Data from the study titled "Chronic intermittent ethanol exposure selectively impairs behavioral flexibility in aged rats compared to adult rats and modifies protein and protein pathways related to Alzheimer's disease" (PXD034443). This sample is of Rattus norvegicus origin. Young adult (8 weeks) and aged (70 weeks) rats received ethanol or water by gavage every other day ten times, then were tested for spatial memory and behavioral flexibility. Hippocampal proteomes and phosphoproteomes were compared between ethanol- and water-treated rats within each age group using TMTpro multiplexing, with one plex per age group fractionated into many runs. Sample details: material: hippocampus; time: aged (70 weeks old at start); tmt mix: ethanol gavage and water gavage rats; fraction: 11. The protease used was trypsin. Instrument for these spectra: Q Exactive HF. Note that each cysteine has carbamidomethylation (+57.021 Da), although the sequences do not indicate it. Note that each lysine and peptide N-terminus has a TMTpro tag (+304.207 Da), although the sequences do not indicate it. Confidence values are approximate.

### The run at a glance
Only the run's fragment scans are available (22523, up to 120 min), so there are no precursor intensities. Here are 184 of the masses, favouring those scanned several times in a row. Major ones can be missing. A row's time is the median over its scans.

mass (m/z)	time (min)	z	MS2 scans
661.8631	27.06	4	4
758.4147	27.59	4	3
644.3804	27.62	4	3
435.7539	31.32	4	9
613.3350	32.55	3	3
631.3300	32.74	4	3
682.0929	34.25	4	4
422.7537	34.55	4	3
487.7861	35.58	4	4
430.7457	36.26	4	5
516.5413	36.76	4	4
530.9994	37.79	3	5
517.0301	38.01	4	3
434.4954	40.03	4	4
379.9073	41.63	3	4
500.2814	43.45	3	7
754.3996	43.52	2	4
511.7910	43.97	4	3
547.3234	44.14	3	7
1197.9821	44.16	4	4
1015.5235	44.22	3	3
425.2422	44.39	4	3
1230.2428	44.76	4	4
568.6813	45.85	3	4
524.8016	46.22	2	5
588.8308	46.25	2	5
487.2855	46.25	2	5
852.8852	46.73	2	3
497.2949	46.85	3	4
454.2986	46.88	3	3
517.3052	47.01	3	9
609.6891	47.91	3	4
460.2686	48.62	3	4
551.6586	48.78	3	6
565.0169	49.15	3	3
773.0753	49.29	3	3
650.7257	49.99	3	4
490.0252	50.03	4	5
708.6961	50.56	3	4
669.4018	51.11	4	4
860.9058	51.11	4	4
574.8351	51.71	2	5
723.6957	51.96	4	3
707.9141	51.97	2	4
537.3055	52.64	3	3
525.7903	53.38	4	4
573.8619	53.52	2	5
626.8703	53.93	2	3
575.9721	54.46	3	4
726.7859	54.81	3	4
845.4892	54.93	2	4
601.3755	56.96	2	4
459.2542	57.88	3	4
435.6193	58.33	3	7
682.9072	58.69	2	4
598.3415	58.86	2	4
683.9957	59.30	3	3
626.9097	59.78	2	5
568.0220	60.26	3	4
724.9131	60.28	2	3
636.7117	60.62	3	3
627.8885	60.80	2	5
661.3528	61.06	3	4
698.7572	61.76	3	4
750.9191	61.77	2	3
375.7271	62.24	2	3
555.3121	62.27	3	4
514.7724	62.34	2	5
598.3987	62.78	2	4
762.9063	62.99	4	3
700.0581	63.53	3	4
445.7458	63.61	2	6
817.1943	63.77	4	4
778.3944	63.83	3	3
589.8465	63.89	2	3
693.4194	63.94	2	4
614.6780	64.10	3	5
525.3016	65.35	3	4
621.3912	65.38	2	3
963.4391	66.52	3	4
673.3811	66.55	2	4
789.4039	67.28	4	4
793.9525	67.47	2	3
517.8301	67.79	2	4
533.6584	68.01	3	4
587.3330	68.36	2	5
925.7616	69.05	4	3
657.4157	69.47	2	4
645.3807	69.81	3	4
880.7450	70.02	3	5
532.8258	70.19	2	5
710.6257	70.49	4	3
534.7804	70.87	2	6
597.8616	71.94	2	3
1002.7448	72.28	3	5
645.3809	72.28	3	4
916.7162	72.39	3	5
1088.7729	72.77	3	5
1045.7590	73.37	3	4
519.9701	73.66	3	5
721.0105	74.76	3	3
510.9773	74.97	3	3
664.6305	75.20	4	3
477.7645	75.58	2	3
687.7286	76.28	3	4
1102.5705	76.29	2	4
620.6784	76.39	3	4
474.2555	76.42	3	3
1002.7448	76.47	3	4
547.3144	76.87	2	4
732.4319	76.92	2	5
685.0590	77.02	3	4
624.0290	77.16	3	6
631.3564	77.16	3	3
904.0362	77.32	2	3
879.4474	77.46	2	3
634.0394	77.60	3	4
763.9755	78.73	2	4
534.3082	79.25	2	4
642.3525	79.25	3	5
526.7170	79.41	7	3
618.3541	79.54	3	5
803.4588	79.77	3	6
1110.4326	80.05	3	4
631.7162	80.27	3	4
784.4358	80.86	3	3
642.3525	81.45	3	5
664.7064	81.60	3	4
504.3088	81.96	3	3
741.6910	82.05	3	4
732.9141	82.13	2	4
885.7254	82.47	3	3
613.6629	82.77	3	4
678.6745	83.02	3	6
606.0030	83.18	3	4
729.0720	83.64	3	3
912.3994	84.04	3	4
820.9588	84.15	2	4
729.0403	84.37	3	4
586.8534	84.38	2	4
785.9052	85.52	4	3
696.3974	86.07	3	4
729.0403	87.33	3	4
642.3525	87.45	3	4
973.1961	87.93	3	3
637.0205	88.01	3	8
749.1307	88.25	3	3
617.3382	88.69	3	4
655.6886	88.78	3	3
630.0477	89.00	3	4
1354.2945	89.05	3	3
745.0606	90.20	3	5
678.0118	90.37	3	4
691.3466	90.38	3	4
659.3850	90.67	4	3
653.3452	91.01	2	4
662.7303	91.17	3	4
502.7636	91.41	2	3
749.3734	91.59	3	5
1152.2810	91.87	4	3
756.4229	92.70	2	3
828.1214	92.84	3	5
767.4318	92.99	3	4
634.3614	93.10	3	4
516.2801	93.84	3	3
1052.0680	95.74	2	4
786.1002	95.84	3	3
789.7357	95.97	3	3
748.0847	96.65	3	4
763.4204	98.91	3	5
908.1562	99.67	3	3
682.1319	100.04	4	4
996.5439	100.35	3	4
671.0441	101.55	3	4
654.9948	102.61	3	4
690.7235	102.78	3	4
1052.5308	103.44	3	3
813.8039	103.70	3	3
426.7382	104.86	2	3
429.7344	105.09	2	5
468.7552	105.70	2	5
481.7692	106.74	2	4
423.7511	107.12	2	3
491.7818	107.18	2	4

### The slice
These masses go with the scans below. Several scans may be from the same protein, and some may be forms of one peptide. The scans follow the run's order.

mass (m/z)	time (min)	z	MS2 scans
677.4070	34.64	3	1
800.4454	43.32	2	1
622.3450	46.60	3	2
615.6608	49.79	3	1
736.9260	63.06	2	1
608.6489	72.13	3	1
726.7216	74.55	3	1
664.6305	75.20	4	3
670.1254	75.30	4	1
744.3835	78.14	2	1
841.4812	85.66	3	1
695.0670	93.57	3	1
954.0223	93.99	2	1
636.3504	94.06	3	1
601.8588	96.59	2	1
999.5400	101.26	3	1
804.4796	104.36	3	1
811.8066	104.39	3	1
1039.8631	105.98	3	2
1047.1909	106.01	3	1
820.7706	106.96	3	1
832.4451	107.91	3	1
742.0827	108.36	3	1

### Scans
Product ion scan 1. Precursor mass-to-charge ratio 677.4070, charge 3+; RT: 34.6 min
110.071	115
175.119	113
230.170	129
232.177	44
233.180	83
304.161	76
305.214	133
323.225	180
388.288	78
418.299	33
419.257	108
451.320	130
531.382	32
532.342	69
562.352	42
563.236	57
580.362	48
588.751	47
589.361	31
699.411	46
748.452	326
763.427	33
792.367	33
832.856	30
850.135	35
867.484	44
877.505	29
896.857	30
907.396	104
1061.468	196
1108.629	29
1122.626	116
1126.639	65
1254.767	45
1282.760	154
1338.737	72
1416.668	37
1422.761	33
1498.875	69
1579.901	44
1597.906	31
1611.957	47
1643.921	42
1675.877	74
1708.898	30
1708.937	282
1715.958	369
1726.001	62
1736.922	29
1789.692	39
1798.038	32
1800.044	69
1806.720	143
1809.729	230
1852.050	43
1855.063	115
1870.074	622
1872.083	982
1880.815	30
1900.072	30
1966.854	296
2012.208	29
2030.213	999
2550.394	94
Peptide call: NIGSSSKPAEK 90%
Annotated peaks: 451.32 is y1, 580.36 is y2, 748.45 is y4, 1498.88 is y9, 1611.96 is y10, 419.26 is b1, 532.34 is b2, 589.36 is b3, 763.43 is b5, 1282.76 is b7, 1579.90 is b10, 562.35 is y2-H2O, 1254.77 is a7, 2030.21 is precursor, 305.21 is tag ion

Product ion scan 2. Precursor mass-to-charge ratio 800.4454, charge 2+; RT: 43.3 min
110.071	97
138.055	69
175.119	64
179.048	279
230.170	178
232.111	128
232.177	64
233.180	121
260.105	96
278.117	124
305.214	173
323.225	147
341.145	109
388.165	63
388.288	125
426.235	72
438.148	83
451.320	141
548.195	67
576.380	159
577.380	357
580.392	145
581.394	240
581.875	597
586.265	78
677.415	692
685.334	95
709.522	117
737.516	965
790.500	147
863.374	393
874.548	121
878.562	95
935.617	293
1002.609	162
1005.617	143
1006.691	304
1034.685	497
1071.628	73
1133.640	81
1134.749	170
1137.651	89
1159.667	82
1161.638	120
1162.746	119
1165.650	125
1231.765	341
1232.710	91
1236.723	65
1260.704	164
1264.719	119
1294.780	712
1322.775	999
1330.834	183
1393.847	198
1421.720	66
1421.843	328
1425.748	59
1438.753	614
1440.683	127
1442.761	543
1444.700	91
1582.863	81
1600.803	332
Peptide call: KPTVQCVC 99%
Annotated peaks: 179.05 is y1, 278.12 is y2, 438.15 is y3, 863.37 is y7, 737.52 is b1, 935.62 is b3, 1034.69 is b4, 1162.75 is b5, 581.88 is b5++, 1322.78 is b6, 1421.84 is b7, 260.11 is y2-H2O, 548.20 is y4-H2O, 709.52 is a1, 1006.69 is a4, 1134.75 is a5, 1294.78 is a6, 1393.85 is a7, 388.17 is int(VQC), 426.24 is int(PTVQ), 586.27 is int(PTVQC), 685.33 is int(PTVQCV), 305.21 is tag ion

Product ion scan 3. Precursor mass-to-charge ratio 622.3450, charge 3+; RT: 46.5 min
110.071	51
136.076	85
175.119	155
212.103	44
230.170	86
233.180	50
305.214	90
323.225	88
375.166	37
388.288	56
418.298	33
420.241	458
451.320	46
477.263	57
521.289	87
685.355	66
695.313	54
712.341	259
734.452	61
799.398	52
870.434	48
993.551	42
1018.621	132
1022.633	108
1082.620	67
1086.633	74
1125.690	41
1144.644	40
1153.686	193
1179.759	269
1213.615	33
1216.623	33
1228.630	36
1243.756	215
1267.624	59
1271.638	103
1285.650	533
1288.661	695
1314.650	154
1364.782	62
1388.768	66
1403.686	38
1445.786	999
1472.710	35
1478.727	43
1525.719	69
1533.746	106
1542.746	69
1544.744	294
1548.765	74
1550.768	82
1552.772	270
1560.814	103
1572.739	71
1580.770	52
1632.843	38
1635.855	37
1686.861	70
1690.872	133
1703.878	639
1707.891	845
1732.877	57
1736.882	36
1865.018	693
Peptide call: N[+0.9840]GPFKPNYYR 99%
Annotated peaks: 175.12 is y1, 712.34 is y5, 1144.64 is y6, 1388.77 is y8, 1445.79 is y9, 420.24 is b1, 477.26 is b2, 1153.69 is b5, 1364.78 is b7, 695.31 is y5-NH3, 1125.69 is a5, 1865.02 is precursor, 375.17 is int(PNY), 734.45 is int(GPFK), 136.08 is imm Y, 305.21 is tag ion

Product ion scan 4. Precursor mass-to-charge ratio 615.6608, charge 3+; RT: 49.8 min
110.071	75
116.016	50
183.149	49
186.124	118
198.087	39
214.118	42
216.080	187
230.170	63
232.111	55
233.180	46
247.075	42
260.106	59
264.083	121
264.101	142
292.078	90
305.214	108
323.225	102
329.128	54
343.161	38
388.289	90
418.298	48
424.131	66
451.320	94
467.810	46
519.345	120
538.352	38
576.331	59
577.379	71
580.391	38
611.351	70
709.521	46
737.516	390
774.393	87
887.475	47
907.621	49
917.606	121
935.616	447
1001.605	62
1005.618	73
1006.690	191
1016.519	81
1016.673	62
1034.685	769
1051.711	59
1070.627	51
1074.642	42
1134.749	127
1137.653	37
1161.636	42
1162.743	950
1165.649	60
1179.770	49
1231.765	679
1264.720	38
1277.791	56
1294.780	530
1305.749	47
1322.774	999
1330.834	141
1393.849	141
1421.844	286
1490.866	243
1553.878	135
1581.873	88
Compared with scan 2, this peptide measures about 245.08 Da heavier. The peaks in common include scan 2's b1, b3, b4, b5, b6 and b7. Moved by the same mass: that scan's y1 to 424.13 (y3 here).
Peptide call: KPTVQCVCMN 99%
Annotated peaks: 264.10 is y2, 424.13 is y3, 737.52 is b1, 935.62 is b3, 1034.69 is b4, 1162.74 is b5, 1322.77 is b6, 1421.84 is b7, 1581.87 is b8, 247.08 is y2-NH3, 917.61 is b3-H2O, 1016.67 is b4-H2O, 1305.75 is b6-NH3, 709.52 is a1, 907.62 is a3, 1006.69 is a4, 1134.75 is a5, 1294.78 is a6, 1393.85 is a7, 1553.88 is a8, 232.11 is int(CV-CO), 260.11 is int(CV), 264.08 is int(CM-CO), 292.08 is int(CM), 305.21 is tag ion

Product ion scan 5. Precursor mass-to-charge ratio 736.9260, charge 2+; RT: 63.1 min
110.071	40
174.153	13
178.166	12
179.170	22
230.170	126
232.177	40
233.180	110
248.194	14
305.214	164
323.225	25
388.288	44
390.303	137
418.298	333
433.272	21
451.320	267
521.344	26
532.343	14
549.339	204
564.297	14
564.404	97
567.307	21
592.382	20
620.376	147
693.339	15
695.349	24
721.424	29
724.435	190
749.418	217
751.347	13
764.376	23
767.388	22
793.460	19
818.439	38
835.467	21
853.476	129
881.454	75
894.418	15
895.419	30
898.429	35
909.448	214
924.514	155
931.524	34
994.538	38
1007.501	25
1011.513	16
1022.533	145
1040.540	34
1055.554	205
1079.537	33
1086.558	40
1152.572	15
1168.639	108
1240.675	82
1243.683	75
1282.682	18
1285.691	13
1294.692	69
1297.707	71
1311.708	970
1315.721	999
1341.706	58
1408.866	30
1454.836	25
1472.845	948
Peptide call: LMAECLK 99%
Annotated peaks: 451.32 is y1, 564.40 is y2, 724.44 is y3, 853.48 is y4, 924.51 is y5, 1055.55 is y6, 418.30 is b1, 549.34 is b2, 620.38 is b3, 749.42 is b4, 909.45 is b5, 1022.53 is b6, 835.47 is y4-H2O, 390.30 is a1, 521.34 is a2, 592.38 is a3, 721.42 is a4, 881.45 is a5, 994.54 is a6, 1472.85 is precursor, 305.21 is tag ion

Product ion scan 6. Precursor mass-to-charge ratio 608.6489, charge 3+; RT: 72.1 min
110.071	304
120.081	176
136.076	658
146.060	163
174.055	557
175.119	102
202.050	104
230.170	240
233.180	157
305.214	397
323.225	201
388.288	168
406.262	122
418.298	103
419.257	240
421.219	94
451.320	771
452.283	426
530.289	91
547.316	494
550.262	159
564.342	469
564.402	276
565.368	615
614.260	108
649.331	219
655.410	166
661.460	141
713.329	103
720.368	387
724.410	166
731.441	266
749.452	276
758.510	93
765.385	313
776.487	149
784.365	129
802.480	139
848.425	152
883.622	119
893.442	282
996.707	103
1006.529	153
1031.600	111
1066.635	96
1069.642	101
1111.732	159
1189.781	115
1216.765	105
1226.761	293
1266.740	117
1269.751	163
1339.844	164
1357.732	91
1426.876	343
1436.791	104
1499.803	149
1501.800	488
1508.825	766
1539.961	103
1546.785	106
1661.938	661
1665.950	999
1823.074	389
Peptide call: FLPSYQAVEYM[+15.9949]R 99%
Annotated peaks: 175.12 is y1, 614.26 is y4, 713.33 is y5, 784.37 is y6, 452.28 is b1, 565.37 is b2, 749.45 is b4, 421.22 is y3-CH4SO, 550.26 is y4-CH4SO, 649.33 is y5-CH4SO, 720.37 is y6-CH4SO, 848.43 is y7-CH4SO, 731.44 is b4-H2O, 120.08 is imm F, 136.08 is imm Y, 305.21 is tag ion

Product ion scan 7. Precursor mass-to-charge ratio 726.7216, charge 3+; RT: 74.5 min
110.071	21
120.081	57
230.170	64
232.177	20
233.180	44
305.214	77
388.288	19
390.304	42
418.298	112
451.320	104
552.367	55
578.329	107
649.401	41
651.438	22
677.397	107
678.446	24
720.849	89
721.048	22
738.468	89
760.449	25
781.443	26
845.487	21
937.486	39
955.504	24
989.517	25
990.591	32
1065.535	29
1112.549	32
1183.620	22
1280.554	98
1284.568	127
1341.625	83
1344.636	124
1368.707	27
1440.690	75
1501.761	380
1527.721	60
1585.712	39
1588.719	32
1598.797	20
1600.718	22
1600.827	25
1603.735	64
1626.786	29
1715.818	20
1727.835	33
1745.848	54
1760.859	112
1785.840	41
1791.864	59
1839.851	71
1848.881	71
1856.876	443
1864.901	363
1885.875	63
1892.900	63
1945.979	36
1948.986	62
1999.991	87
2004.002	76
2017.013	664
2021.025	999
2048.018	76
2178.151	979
Peptide call: LCVPAMNVNDSVTK, carrying a sodium ion in place of a proton (+21.982 Da) at an undetermined site 90%
Annotated peaks: 451.32 is y1, 552.37 is y2, 651.44 is y3, 738.47 is y4, 989.52 is y6, 1501.76 is y11, 1600.83 is y12, 1760.86 is y13, 418.30 is b1, 578.33 is b2, 677.40 is b3, 845.49 is b5, 1440.69 is b10, 1527.72 is b11, 1626.79 is b12, 1727.84 is b13, 390.30 is a1, 649.40 is a3, 1598.80 is a12, 721.05 is precursor-NH3+++, 2178.15 is precursor, 305.21 is tag ion

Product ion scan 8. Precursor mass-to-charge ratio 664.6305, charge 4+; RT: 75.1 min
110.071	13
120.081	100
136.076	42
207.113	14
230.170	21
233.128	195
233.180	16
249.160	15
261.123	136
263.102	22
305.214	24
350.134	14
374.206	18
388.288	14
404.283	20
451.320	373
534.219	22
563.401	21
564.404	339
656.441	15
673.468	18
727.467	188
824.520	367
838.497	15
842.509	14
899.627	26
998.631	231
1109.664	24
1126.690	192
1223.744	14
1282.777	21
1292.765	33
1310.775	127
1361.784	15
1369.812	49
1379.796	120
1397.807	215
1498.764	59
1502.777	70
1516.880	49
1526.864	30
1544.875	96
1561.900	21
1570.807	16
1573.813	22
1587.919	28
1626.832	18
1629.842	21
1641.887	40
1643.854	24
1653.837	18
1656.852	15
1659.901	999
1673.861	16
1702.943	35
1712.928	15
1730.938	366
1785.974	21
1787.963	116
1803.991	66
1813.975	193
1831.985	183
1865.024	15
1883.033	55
Peptide call: VIRPLDQPSSFDATPYIK 99%
Annotated peaks: 451.32 is y1, 564.40 is y2, 727.47 is y3, 824.52 is y4, 404.28 is b1, 673.47 is b3, 998.63 is b6, 1126.69 is b7, 1223.74 is b8, 1310.78 is b9, 1397.81 is b10, 1544.88 is b11, 1659.90 is b12, 1730.94 is b13, 1831.99 is b14, 656.44 is b3-NH3, 1109.66 is b7-NH3, 1292.77 is b9-H2O, 1379.80 is b10-H2O, 1526.86 is b11-H2O, 1641.89 is b12-H2O, 1712.93 is b13-H2O, 1813.98 is b14-H2O, 1282.78 is a9, 1369.81 is a10, 1516.88 is a11, 1702.94 is a13, 1803.99 is a14, 233.13 is int(PY-CO), 261.12 is int(PY), 263.10 is int(FD), 350.13 is int(SFD), 374.21 is int(PYI), 534.22 is int(PSSFD), 120.08 is imm F, 136.08 is imm Y, 305.21 is tag ion

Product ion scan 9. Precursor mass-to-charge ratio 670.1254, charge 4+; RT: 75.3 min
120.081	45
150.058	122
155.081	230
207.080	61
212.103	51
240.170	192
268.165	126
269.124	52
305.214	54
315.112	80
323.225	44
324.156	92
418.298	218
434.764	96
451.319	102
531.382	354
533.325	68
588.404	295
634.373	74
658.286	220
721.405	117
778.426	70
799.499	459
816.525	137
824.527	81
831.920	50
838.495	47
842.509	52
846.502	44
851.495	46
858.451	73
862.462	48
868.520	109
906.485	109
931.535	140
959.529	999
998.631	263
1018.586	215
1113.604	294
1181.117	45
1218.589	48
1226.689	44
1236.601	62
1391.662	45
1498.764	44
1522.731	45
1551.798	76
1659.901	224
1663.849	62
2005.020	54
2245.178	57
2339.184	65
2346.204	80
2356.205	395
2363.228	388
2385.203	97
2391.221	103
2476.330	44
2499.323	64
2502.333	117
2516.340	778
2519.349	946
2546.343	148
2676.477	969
Peptide call: unknown

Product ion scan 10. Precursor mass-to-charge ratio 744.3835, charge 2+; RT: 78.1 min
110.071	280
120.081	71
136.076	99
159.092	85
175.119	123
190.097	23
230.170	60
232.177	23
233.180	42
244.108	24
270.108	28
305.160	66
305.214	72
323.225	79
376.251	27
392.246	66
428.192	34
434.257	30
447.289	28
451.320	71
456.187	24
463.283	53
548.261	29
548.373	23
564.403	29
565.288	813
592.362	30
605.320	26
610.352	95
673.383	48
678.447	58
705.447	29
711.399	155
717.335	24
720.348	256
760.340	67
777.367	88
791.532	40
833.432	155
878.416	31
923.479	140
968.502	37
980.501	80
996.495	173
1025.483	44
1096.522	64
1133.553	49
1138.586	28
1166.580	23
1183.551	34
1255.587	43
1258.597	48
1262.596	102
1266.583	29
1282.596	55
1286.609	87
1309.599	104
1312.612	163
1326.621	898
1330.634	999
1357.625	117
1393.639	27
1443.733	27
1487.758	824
Peptide call: SAFTPDGWFR 99%
Annotated peaks: 175.12 is y1, 565.29 is y4, 777.37 is y6, 878.42 is y7, 1025.48 is y8, 1096.52 is y9, 392.25 is b1, 463.28 is b2, 610.35 is b3, 711.40 is b4, 923.48 is b6, 980.50 is b7, 1166.58 is b8, 305.16 is y2-NH3, 548.26 is y4-NH3, 760.34 is y6-NH3, 1138.59 is a8, 1487.76 is precursor, 270.11 is int(PDG), 456.19 is int(PDGW), 120.08 is imm F, 159.09 is imm W, 305.21 is tag ion

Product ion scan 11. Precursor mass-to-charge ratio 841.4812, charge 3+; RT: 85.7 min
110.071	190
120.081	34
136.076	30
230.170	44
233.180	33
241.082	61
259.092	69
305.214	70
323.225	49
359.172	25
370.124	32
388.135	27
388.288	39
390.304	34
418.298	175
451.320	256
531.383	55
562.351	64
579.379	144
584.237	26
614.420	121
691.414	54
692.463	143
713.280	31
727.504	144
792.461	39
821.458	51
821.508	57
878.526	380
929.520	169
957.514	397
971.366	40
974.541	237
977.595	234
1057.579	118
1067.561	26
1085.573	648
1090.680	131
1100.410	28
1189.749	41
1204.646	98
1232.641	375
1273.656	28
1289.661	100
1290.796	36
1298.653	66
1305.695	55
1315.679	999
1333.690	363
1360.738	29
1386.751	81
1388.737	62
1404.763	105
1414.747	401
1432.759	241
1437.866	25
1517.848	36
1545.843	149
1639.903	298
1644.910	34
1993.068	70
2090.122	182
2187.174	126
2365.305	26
Peptide call: LLCEHQFTVIVGELQK 99%
Annotated peaks: 451.32 is y1, 579.38 is y2, 692.46 is y3, 821.51 is y4, 878.53 is y5, 977.60 is y6, 1090.68 is y7, 1189.75 is y8, 1290.80 is y9, 1437.87 is y10, 418.30 is b1, 531.38 is b2, 691.41 is b3, 957.51 is b5, 1085.57 is b6, 1232.64 is b7, 1333.69 is b8, 1432.76 is b9, 1545.84 is b10, 1644.91 is b11, 562.35 is y2-NH3, 1067.56 is b6-H2O, 1315.68 is b8-H2O, 1414.75 is b9-H2O, 390.30 is a1, 929.52 is a5, 1057.58 is a6, 1204.65 is a7, 1305.70 is a8, 1404.76 is a9, 1517.85 is a10, 110.07 is imm H, 120.08 is imm F, 305.21 is tag ion

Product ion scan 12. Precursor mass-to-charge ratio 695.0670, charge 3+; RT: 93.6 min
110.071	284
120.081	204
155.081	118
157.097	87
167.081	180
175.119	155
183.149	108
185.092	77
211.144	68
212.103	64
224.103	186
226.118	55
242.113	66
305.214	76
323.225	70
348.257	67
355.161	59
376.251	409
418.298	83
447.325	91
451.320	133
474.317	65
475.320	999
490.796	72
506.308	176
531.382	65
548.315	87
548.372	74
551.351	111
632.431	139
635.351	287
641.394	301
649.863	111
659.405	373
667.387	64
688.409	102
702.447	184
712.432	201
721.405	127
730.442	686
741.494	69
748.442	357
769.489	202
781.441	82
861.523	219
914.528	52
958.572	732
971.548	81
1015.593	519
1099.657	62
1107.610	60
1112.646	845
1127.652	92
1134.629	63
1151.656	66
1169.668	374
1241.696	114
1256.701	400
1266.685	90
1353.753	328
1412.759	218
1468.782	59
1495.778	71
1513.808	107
Peptide call: AVPSAPSGPGPLLEFALR 99%
Annotated peaks: 175.12 is y1, 506.31 is y4, 635.35 is y5, 748.44 is y6, 861.52 is y7, 958.57 is y8, 1015.59 is y9, 1112.65 is y10, 1169.67 is y11, 1256.70 is y12, 1353.75 is y13, 376.25 is b1, 475.32 is b2, 659.41 is b4, 730.44 is b5, 914.53 is b7, 971.55 is b8, 548.32 is y10-NH3++, 1151.66 is y11-H2O, 641.39 is b4-H2O, 712.43 is b5-H2O, 1107.61 is b10-H2O, 348.26 is a1, 447.33 is a2, 702.45 is a5, 155.08 is int(GP), 157.10 is int(PS-CO), 167.08 is int(PS-H2O), 183.15 is int(PL-CO), 185.09 is int(PS), 211.14 is int(PL), 212.10 is int(GPG), 224.10 is int(PSG-H2O), 242.11 is int(PSG), 120.08 is imm F, 305.21 is tag ion

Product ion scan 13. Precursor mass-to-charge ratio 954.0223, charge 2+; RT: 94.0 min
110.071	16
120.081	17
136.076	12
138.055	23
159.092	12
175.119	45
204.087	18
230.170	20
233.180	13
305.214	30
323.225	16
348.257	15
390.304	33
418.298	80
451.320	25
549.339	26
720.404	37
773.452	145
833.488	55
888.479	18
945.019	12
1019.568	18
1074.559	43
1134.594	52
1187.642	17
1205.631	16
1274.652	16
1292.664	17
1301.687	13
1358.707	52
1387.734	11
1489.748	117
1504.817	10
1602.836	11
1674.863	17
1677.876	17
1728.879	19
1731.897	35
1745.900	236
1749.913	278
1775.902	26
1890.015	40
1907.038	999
Peptide call: IMGNIWDASLVVER 99%
Annotated peaks: 175.12 is y1, 773.45 is y7, 888.48 is y8, 1074.56 is y9, 1187.64 is y10, 1301.69 is y11, 1358.71 is y12, 1489.75 is y13, 418.30 is b1, 549.34 is b2, 720.40 is b4, 833.49 is b5, 1019.57 is b6, 1134.59 is b7, 1205.63 is b8, 1292.66 is b9, 1504.82 is b11, 1274.65 is b9-H2O, 1387.73 is b10-H2O, 390.30 is a1, 945.02 is precursor-H2O++, 1907.04 is precursor, 159.09 is imm W, 305.21 is tag ion

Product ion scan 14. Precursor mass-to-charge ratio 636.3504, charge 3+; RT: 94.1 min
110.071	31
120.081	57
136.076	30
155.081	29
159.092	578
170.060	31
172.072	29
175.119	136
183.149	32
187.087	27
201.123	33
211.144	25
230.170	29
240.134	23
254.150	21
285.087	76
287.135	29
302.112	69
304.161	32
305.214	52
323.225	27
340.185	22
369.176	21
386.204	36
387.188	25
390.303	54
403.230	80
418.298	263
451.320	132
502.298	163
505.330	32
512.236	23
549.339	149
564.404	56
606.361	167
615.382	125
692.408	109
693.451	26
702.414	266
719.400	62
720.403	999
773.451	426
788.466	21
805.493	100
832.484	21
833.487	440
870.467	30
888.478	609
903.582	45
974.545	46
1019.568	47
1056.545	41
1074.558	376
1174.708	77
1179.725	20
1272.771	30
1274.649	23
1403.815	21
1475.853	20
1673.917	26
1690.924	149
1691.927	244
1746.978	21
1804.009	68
The same neutral mass as scan 13, in a different charge state and at about the same time. Recurring here: that scan's b2, b4, b5, b6, y1, y7, y8 and y9.
Peptide call: IMGNIWDASLVVER 99%
Annotated peaks: 175.12 is y1, 304.16 is y2, 403.23 is y3, 502.30 is y4, 615.38 is y5, 702.41 is y6, 773.45 is y7, 888.48 is y8, 1074.56 is y9, 418.30 is b1, 549.34 is b2, 606.36 is b3, 720.40 is b4, 833.49 is b5, 1019.57 is b6, 287.14 is y2-NH3, 386.20 is y3-NH3, 870.47 is y8-H2O, 1056.55 is y9-H2O, 1274.65 is b9-H2O, 390.30 is a1, 692.41 is a4, 805.49 is a5, 172.07 is int(GN), 201.12 is int(SL), 302.11 is int(WD), 387.19 is int(DASL), 159.09 is imm W, 305.21 is tag ion

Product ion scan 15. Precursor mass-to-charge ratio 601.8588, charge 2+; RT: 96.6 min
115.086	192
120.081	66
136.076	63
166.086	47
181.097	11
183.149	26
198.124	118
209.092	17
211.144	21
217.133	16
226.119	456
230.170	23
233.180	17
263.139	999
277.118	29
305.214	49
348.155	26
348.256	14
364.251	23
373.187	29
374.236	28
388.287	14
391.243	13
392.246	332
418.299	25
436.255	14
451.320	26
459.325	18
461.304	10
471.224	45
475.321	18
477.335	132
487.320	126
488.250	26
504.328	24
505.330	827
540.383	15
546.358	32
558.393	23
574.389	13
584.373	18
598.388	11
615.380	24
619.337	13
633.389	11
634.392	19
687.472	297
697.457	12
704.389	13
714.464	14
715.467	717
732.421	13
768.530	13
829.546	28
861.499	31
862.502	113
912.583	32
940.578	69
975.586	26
Peptide call: SIPIPQPF 95%
Annotated peaks: 166.09 is y1, 263.14 is y2, 488.25 is y4, 392.25 is b1, 505.33 is b2, 715.47 is b4, 940.58 is b6, 373.19 is y3-H2O, 471.22 is y4-NH3, 487.32 is b2-H2O, 584.37 is b3-H2O, 697.46 is b4-H2O, 364.25 is a1, 477.34 is a2, 574.39 is a3, 687.47 is a4, 912.58 is a6, 183.15 is int(IP-CO), 198.12 is int(PQ-CO), 211.14 is int(IP), 226.12 is int(PQ), 436.26 is int(PIPQ), 120.08 is imm F, 305.21 is tag ion

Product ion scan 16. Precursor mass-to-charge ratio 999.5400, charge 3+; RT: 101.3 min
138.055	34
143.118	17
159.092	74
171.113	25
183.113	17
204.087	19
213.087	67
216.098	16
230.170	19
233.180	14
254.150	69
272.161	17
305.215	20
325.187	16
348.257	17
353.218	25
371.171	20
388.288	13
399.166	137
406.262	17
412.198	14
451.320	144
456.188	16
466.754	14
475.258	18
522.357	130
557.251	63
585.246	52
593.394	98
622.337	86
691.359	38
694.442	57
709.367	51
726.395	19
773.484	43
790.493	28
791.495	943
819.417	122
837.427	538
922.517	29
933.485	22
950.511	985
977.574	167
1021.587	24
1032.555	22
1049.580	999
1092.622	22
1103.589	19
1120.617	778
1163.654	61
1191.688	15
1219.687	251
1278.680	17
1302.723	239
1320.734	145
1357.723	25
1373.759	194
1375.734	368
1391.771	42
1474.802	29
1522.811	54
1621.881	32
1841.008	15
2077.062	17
Peptide call: TSESQLVAVTAMVPDWWPTAAK 99%
Annotated peaks: 451.32 is y1, 522.36 is y2, 593.39 is y3, 694.44 is y4, 791.50 is y5, 977.57 is y6, 1163.65 is y7, 1278.68 is y8, 1375.73 is y9, 1474.80 is y10, 406.26 is b1, 622.34 is b3, 709.37 is b4, 837.43 is b5, 950.51 is b6, 1049.58 is b7, 1120.62 is b8, 1219.69 is b9, 1320.73 is b10, 1391.77 is b11, 1522.81 is b12, 1621.88 is b13, 773.48 is y5-H2O, 1357.72 is y9-H2O, 691.36 is b4-H2O, 819.42 is b5-H2O, 933.49 is b6-NH3, 1032.56 is b7-NH3, 1103.59 is b8-NH3, 1302.72 is b10-H2O, 1373.76 is b11-H2O, 922.52 is a6, 1021.59 is a7, 1092.62 is a8, 1191.69 is a9, 143.12 is int(VA-CO), 171.11 is int(VA), 213.09 is int(PD), 216.10 is int(SQ), 254.15 is int(AVT-H2O), 272.16 is int(AVT), 399.17 is int(PDW), 585.25 is int(PDWW), 159.09 is imm W, 305.22 is tag ion

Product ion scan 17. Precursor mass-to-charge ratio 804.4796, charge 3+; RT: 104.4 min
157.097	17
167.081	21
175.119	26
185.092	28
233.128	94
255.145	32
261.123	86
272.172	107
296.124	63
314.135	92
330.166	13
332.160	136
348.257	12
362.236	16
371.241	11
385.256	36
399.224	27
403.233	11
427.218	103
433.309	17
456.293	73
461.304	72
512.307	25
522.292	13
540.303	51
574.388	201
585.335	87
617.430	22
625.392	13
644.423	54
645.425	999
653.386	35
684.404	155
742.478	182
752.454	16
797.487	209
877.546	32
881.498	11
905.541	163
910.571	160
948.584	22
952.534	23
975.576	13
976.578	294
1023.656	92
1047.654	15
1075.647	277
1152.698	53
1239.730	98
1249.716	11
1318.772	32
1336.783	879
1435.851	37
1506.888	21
Peptide call: GVLAPYAVPSELLLVEAIPR 99%
Annotated peaks: 175.12 is y1, 272.17 is y2, 385.26 is y3, 456.29 is y4, 585.34 is y5, 684.40 is y6, 797.49 is y7, 910.57 is y8, 1023.66 is y9, 1152.70 is y10, 1239.73 is y11, 1336.78 is y12, 1435.85 is y13, 1506.89 is y14, 362.24 is b1, 461.30 is b2, 574.39 is b3, 645.43 is b4, 742.48 is b5, 905.54 is b6, 976.58 is b7, 1075.65 is b8, 255.15 is y2-NH3, 1318.77 is y12-H2O, 433.31 is a2, 617.43 is a4, 877.55 is a6, 948.58 is a7, 1047.65 is a8, 157.10 is int(PS-CO), 167.08 is int(PS-H2O), 185.09 is int(PS), 233.13 is int(PY-CO), 261.12 is int(PY), 296.12 is int(PSE-H2O), 314.14 is int(PSE), 330.17 is int(SEL), 332.16 is int(APY), 427.22 is int(PSEL), 540.30 is int(PSELL), 653.39 is int(PSELLL)

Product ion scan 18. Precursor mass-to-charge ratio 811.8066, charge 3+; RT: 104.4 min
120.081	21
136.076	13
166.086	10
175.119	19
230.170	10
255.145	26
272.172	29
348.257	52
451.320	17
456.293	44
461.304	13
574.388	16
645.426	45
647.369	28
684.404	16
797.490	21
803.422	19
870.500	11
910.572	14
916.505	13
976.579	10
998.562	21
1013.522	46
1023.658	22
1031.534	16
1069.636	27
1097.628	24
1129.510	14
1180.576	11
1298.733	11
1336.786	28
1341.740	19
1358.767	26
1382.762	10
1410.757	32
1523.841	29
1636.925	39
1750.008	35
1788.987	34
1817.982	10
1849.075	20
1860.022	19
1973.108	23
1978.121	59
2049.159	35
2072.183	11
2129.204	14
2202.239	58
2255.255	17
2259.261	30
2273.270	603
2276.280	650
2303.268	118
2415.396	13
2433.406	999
Relative to scan 17, the neutral mass is about 21.98 Da heavier. The peaks in common include that scan's b7, y1, y2, y4, y6, y7, y8 and y9. Shifted by that mass: scan 17's y12 to 1358.77.
Peptide call: GVLAPYAVPSELLLVEAIPR and a sodium ion in place of a proton (+21.982 Da), position not fixed by the fragments 90%
Annotated peaks: 175.12 is y1, 272.17 is y2, 456.29 is y4, 684.40 is y6, 797.49 is y7, 910.57 is y8, 1023.66 is y9, 1358.77 is y12, 1788.99 is y16, 1860.02 is y17, 1973.11 is y18, 2072.18 is y19, 461.30 is b2, 574.39 is b3, 645.43 is b4, 976.58 is b7, 1410.76 is b11, 1523.84 is b12, 1636.93 is b13, 1750.01 is b14, 1849.08 is b15, 1978.12 is b16, 2049.16 is b17, 255.15 is y2-NH3, 1341.74 is y12-NH3, 1382.76 is a11, 2433.41 is precursor, 136.08 is imm Y

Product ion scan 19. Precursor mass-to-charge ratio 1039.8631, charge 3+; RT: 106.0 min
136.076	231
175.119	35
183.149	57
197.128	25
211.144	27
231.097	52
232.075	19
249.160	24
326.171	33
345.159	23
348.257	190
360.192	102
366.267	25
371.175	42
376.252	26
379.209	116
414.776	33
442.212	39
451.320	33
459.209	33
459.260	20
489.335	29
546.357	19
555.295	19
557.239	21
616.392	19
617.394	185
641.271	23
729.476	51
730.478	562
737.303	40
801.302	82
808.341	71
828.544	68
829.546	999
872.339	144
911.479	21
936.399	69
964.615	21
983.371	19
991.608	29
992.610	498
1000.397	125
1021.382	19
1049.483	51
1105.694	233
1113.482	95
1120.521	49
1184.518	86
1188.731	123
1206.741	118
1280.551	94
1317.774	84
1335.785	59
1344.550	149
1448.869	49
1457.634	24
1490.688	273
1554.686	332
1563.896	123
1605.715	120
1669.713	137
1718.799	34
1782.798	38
Peptide call: ALGAIVYITEIDPICALQACM[+15.9949]DGFR 99%
Annotated peaks: 175.12 is y1, 379.21 is y3, 641.27 is y5, 801.30 is y6, 872.34 is y7, 1000.40 is y8, 1113.48 is y9, 557.24 is y9++, 1184.52 is y10, 1344.55 is y11, 1457.63 is y12, 1554.69 is y13, 1669.71 is y14, 1782.80 is y15, 376.25 is b1, 489.34 is b2, 546.36 is b3, 617.39 is b4, 730.48 is b5, 829.55 is b6, 992.61 is b7, 1105.69 is b8, 1206.74 is b9, 1335.79 is b10, 1448.87 is b11, 1563.90 is b12, 737.30 is y6-CH4SO, 808.34 is y7-CH4SO, 936.40 is y8-CH4SO, 983.37 is y8-NH3, 1049.48 is y9-CH4SO, 1120.52 is y10-CH4SO, 1280.55 is y11-CH4SO, 1490.69 is y13-CH4SO, 1605.72 is y14-CH4SO, 1718.80 is y15-CH4SO, 1188.73 is b9-H2O, 1317.77 is b10-H2O, 348.26 is a1, 964.62 is a7, 183.15 is int(PI-CO), 211.14 is int(PI), 231.10 is int(TE), 232.08 is int(CA), 326.17 is int(IDP), 345.16 is int(ICA), 371.18 is int(PIC), 442.21 is int(PICA), 459.21 is int(TEID), 555.30 is int(PICAL), 136.08 is imm Y

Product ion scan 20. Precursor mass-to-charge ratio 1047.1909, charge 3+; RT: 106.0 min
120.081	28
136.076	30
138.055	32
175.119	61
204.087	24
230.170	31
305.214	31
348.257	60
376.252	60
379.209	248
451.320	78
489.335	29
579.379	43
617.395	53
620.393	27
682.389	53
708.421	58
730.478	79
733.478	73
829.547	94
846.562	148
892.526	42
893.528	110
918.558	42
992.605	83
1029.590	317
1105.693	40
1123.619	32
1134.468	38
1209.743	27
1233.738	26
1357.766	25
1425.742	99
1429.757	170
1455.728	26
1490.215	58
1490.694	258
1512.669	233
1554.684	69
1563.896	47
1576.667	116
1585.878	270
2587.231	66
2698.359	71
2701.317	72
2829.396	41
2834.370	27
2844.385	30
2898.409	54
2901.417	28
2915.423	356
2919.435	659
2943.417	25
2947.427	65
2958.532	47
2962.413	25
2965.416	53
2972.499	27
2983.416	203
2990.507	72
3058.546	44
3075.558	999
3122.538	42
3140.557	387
Peptide call: ALGAIVYITEIDPICALQACM[+15.9949]DGFR + a sodium ion in place of a proton (+21.982 Da) (site open) 40%
Annotated peaks: 175.12 is y1, 379.21 is y3, 1554.68 is y13, 376.25 is b1, 489.34 is b2, 617.40 is b4, 730.48 is b5, 829.55 is b6, 992.61 is b7, 1105.69 is b8, 1357.77 is b10, 1585.88 is b12, 1490.69 is y13-CH4SO, 2587.23 is y23-CH4SO, 2947.43 is b24-H2O, 348.26 is a1, 120.08 is imm F, 136.08 is imm Y, 305.21 is tag ion

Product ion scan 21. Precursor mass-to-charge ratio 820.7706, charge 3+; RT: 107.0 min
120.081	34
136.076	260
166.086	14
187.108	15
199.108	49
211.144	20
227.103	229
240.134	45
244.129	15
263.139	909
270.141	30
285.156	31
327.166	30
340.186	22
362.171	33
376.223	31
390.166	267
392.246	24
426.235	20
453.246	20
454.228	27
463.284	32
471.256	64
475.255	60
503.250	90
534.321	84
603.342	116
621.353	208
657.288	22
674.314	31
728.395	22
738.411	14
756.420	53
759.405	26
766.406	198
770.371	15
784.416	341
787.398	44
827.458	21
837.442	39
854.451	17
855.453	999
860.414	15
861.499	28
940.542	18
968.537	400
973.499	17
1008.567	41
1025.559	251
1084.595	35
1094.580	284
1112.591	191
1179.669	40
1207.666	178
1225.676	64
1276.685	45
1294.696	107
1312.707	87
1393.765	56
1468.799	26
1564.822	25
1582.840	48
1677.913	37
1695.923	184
Peptide call: SAASYALGSISVGNLPEYLPF 99%
Annotated peaks: 166.09 is y1, 263.14 is y2, 376.22 is y3, 392.25 is b1, 463.28 is b2, 534.32 is b3, 621.35 is b4, 784.42 is b5, 855.45 is b6, 968.54 is b7, 1025.56 is b8, 1112.59 is b9, 1225.68 is b10, 1312.71 is b11, 1468.80 is b13, 1582.84 is b14, 1695.92 is b15, 603.34 is b4-H2O, 766.41 is b5-H2O, 837.44 is b6-H2O, 1094.58 is b9-H2O, 1207.67 is b10-H2O, 1294.70 is b11-H2O, 1393.77 is b12-H2O, 1564.82 is b14-H2O, 1677.91 is b15-H2O, 756.42 is a5, 827.46 is a6, 940.54 is a7, 1084.60 is a9, 187.11 is int(SV), 199.11 is int(PE-CO), 211.14 is int(LP), 227.10 is int(PE), 244.13 is int(SVG), 285.16 is int(GNL), 340.19 is int(LPE), 390.17 is int(PEY), 454.23 is int(NLPE), 503.25 is int(LPEY), 120.08 is imm F, 136.08 is imm Y

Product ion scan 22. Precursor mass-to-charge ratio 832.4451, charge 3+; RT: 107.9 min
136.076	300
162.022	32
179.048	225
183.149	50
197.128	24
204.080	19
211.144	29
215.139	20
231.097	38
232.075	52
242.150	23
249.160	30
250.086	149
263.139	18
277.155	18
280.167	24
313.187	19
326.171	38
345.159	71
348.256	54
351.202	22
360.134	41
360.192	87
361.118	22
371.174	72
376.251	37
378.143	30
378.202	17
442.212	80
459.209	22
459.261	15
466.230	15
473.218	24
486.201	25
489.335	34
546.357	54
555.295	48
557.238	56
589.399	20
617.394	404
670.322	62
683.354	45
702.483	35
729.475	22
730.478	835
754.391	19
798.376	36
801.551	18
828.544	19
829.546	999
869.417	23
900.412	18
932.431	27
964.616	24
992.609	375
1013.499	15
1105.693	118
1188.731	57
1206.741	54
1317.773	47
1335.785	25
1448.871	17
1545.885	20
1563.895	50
Compared with scan 19, the neutral mass is about 622.25 Da lighter. Shared peaks include that scan's b5, b6, b7, b8, b9, b10, b11 and b12. Shifted by that mass: scan 19's y6 to 179.05 (y1 here), y7 to 250.09 (y2 here), y8 to 378.14 (y3 here), y13 to 932.43 (y8 here).
Peptide call: ALGAIVYITEIDPICALQAC 99%
Annotated peaks: 179.05 is y1, 250.09 is y2, 378.14 is y3, 932.43 is y8, 376.25 is b1, 489.34 is b2, 546.36 is b3, 617.39 is b4, 730.48 is b5, 829.55 is b6, 992.61 is b7, 1105.69 is b8, 1206.74 is b9, 1335.79 is b10, 1448.87 is b11, 1563.90 is b12, 232.08 is y2-H2O, 360.13 is y3-H2O, 361.12 is y3-NH3, 473.22 is y4-H2O, 1188.73 is b9-H2O, 1317.77 is b10-H2O, 1545.89 is b12-H2O, 348.26 is a1, 589.40 is a4, 702.48 is a5, 801.55 is a6, 964.62 is a7, 183.15 is int(PI-CO), 197.13 is int(IT-H2O), 211.14 is int(PI), 215.14 is int(IT), 231.10 is int(TE), 242.15 is int(LQ), 249.16 is int(YI-CO), 263.14 is int(VY), 277.16 is int(YI), 313.19 is int(ALQ), 326.17 is int(IDP), 345.16 is int(ICA), 360.19 is int(YIT-H2O), 371.17 is int(PIC), 378.20 is int(YIT), 442.21 is int(PICA), 459.21 is int(TEID), 486.20 is int(DPIC), 555.30 is int(PICAL), 683.35 is int(PICALQ), 136.08 is imm Y

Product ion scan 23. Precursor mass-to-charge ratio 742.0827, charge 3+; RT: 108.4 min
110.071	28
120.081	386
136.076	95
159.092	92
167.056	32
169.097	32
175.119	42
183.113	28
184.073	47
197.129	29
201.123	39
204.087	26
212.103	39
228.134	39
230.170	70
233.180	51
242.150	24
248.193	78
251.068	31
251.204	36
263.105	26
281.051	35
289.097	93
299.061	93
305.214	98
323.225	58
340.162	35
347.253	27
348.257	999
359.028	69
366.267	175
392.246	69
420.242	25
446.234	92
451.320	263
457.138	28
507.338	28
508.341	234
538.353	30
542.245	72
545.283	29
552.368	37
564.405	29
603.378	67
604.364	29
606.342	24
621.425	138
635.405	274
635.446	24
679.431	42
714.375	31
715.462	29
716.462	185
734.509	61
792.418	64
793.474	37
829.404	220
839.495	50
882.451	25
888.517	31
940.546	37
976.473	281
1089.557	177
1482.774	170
Peptide call: DFFDFICQLILGK 99%
Annotated peaks: 451.32 is y1, 508.34 is y2, 621.43 is y3, 734.51 is y4, 420.24 is b1, 714.38 is b3, 829.40 is b4, 976.47 is b5, 1089.56 is b6, 392.25 is a1, 120.08 is imm F, 305.21 is tag ion

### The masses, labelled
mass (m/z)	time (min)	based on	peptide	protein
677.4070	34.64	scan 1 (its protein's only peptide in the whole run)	NIGSSSKPAEK	Cast (rests on one peptide)
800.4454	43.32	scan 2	KPTVQCVC	Tigar
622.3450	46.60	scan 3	N[+0.9840]GPFKPNYYR	Ahcyl1
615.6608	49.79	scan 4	KPTVQCVCMN	Tigar
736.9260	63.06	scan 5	LMAECLK	Braf
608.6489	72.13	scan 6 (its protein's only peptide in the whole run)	FLPSYQAVEYM[+15.9949]R	Aga (rests on one peptide)
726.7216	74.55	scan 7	LCVPAMNVNDSVTK plus a sodium ion in place of a proton (+21.982 Da), site not determined	Ahcyl1
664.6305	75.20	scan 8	VIRPLDQPSSFDATPYIK	Cand1
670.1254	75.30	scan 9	unknown	-
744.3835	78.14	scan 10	SAFTPDGWFR	Acsf3
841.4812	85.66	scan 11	LLCEHQFTVIVGELQK	Nup155
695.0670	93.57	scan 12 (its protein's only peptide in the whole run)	AVPSAPSGPGPLLEFALR	Fhip1b (rests on one peptide)
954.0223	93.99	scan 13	IMGNIWDASLVVER	Nup155
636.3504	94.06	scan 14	IMGNIWDASLVVER	Nup155
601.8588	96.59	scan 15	SIPIPQPF	Braf
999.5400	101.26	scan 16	TSESQLVAVTAMVPDWWPTAAK	Iba57
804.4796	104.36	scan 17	GVLAPYAVPSELLLVEAIPR	Acsf3
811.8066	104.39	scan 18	GVLAPYAVPSELLLVEAIPR plus a sodium ion in place of a proton (+21.982 Da), site not determined	Acsf3
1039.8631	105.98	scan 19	ALGAIVYITEIDPICALQACM[+15.9949]DGFR	Ahcyl1
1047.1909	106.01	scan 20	ALGAIVYITEIDPICALQACM[+15.9949]DGFR with a sodium ion in place of a proton (+21.982 Da) (unlocalised) (only a guess)	Ahcyl1, if the peptide is right
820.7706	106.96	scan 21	SAASYALGSISVGNLPEYLPF	Cand1
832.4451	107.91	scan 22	ALGAIVYITEIDPICALQAC	Ahcyl1
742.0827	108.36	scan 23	DFFDFICQLILGK	Tigar

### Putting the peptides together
- Scans 2, 4 and 23: 3 peptides of Fructose-2,6-bisphosphatase TIGAR (Tigar, A0A0G2K8S8). These scans cover residues 134-146 and 247-256 of its 268 residues.
- Scans 3, 7, 19 and 22: 4 peptides of S-adenosylhomocysteine hydrolase-like protein 1 (Ahcyl1, B5DFN2). These scans cover residues 224-237, 285-309 and 473-482 of its 483 residues. Scan 20 may belong here too.
- Scans 5 and 15: 2 peptides of non-specific serine/threonine protein kinase (Braf, A0ABK0LDY4). These scans cover residues 354-361 and 762-768 of its 837 residues.
- Scans 8 and 21: 2 peptides of Cullin-associated NEDD8-dissociated protein 1 (Cand1, P97536). These scans cover residues 549-566 and 874-894 of its 1230 residues.
- Scans 10, 17 and 18: 2 peptides of Acyl-CoA synthetase family member 3 (Acsf3, D3ZUX7). These scans cover residues 526-535 and 620-639 of its 666 residues.
- Scans 11, 13 and 14: 2 peptides of Nuclear pore complex protein Nup155 (Nup155, P37199). These scans cover residues 672-685 and 796-811 of its 1390 residues.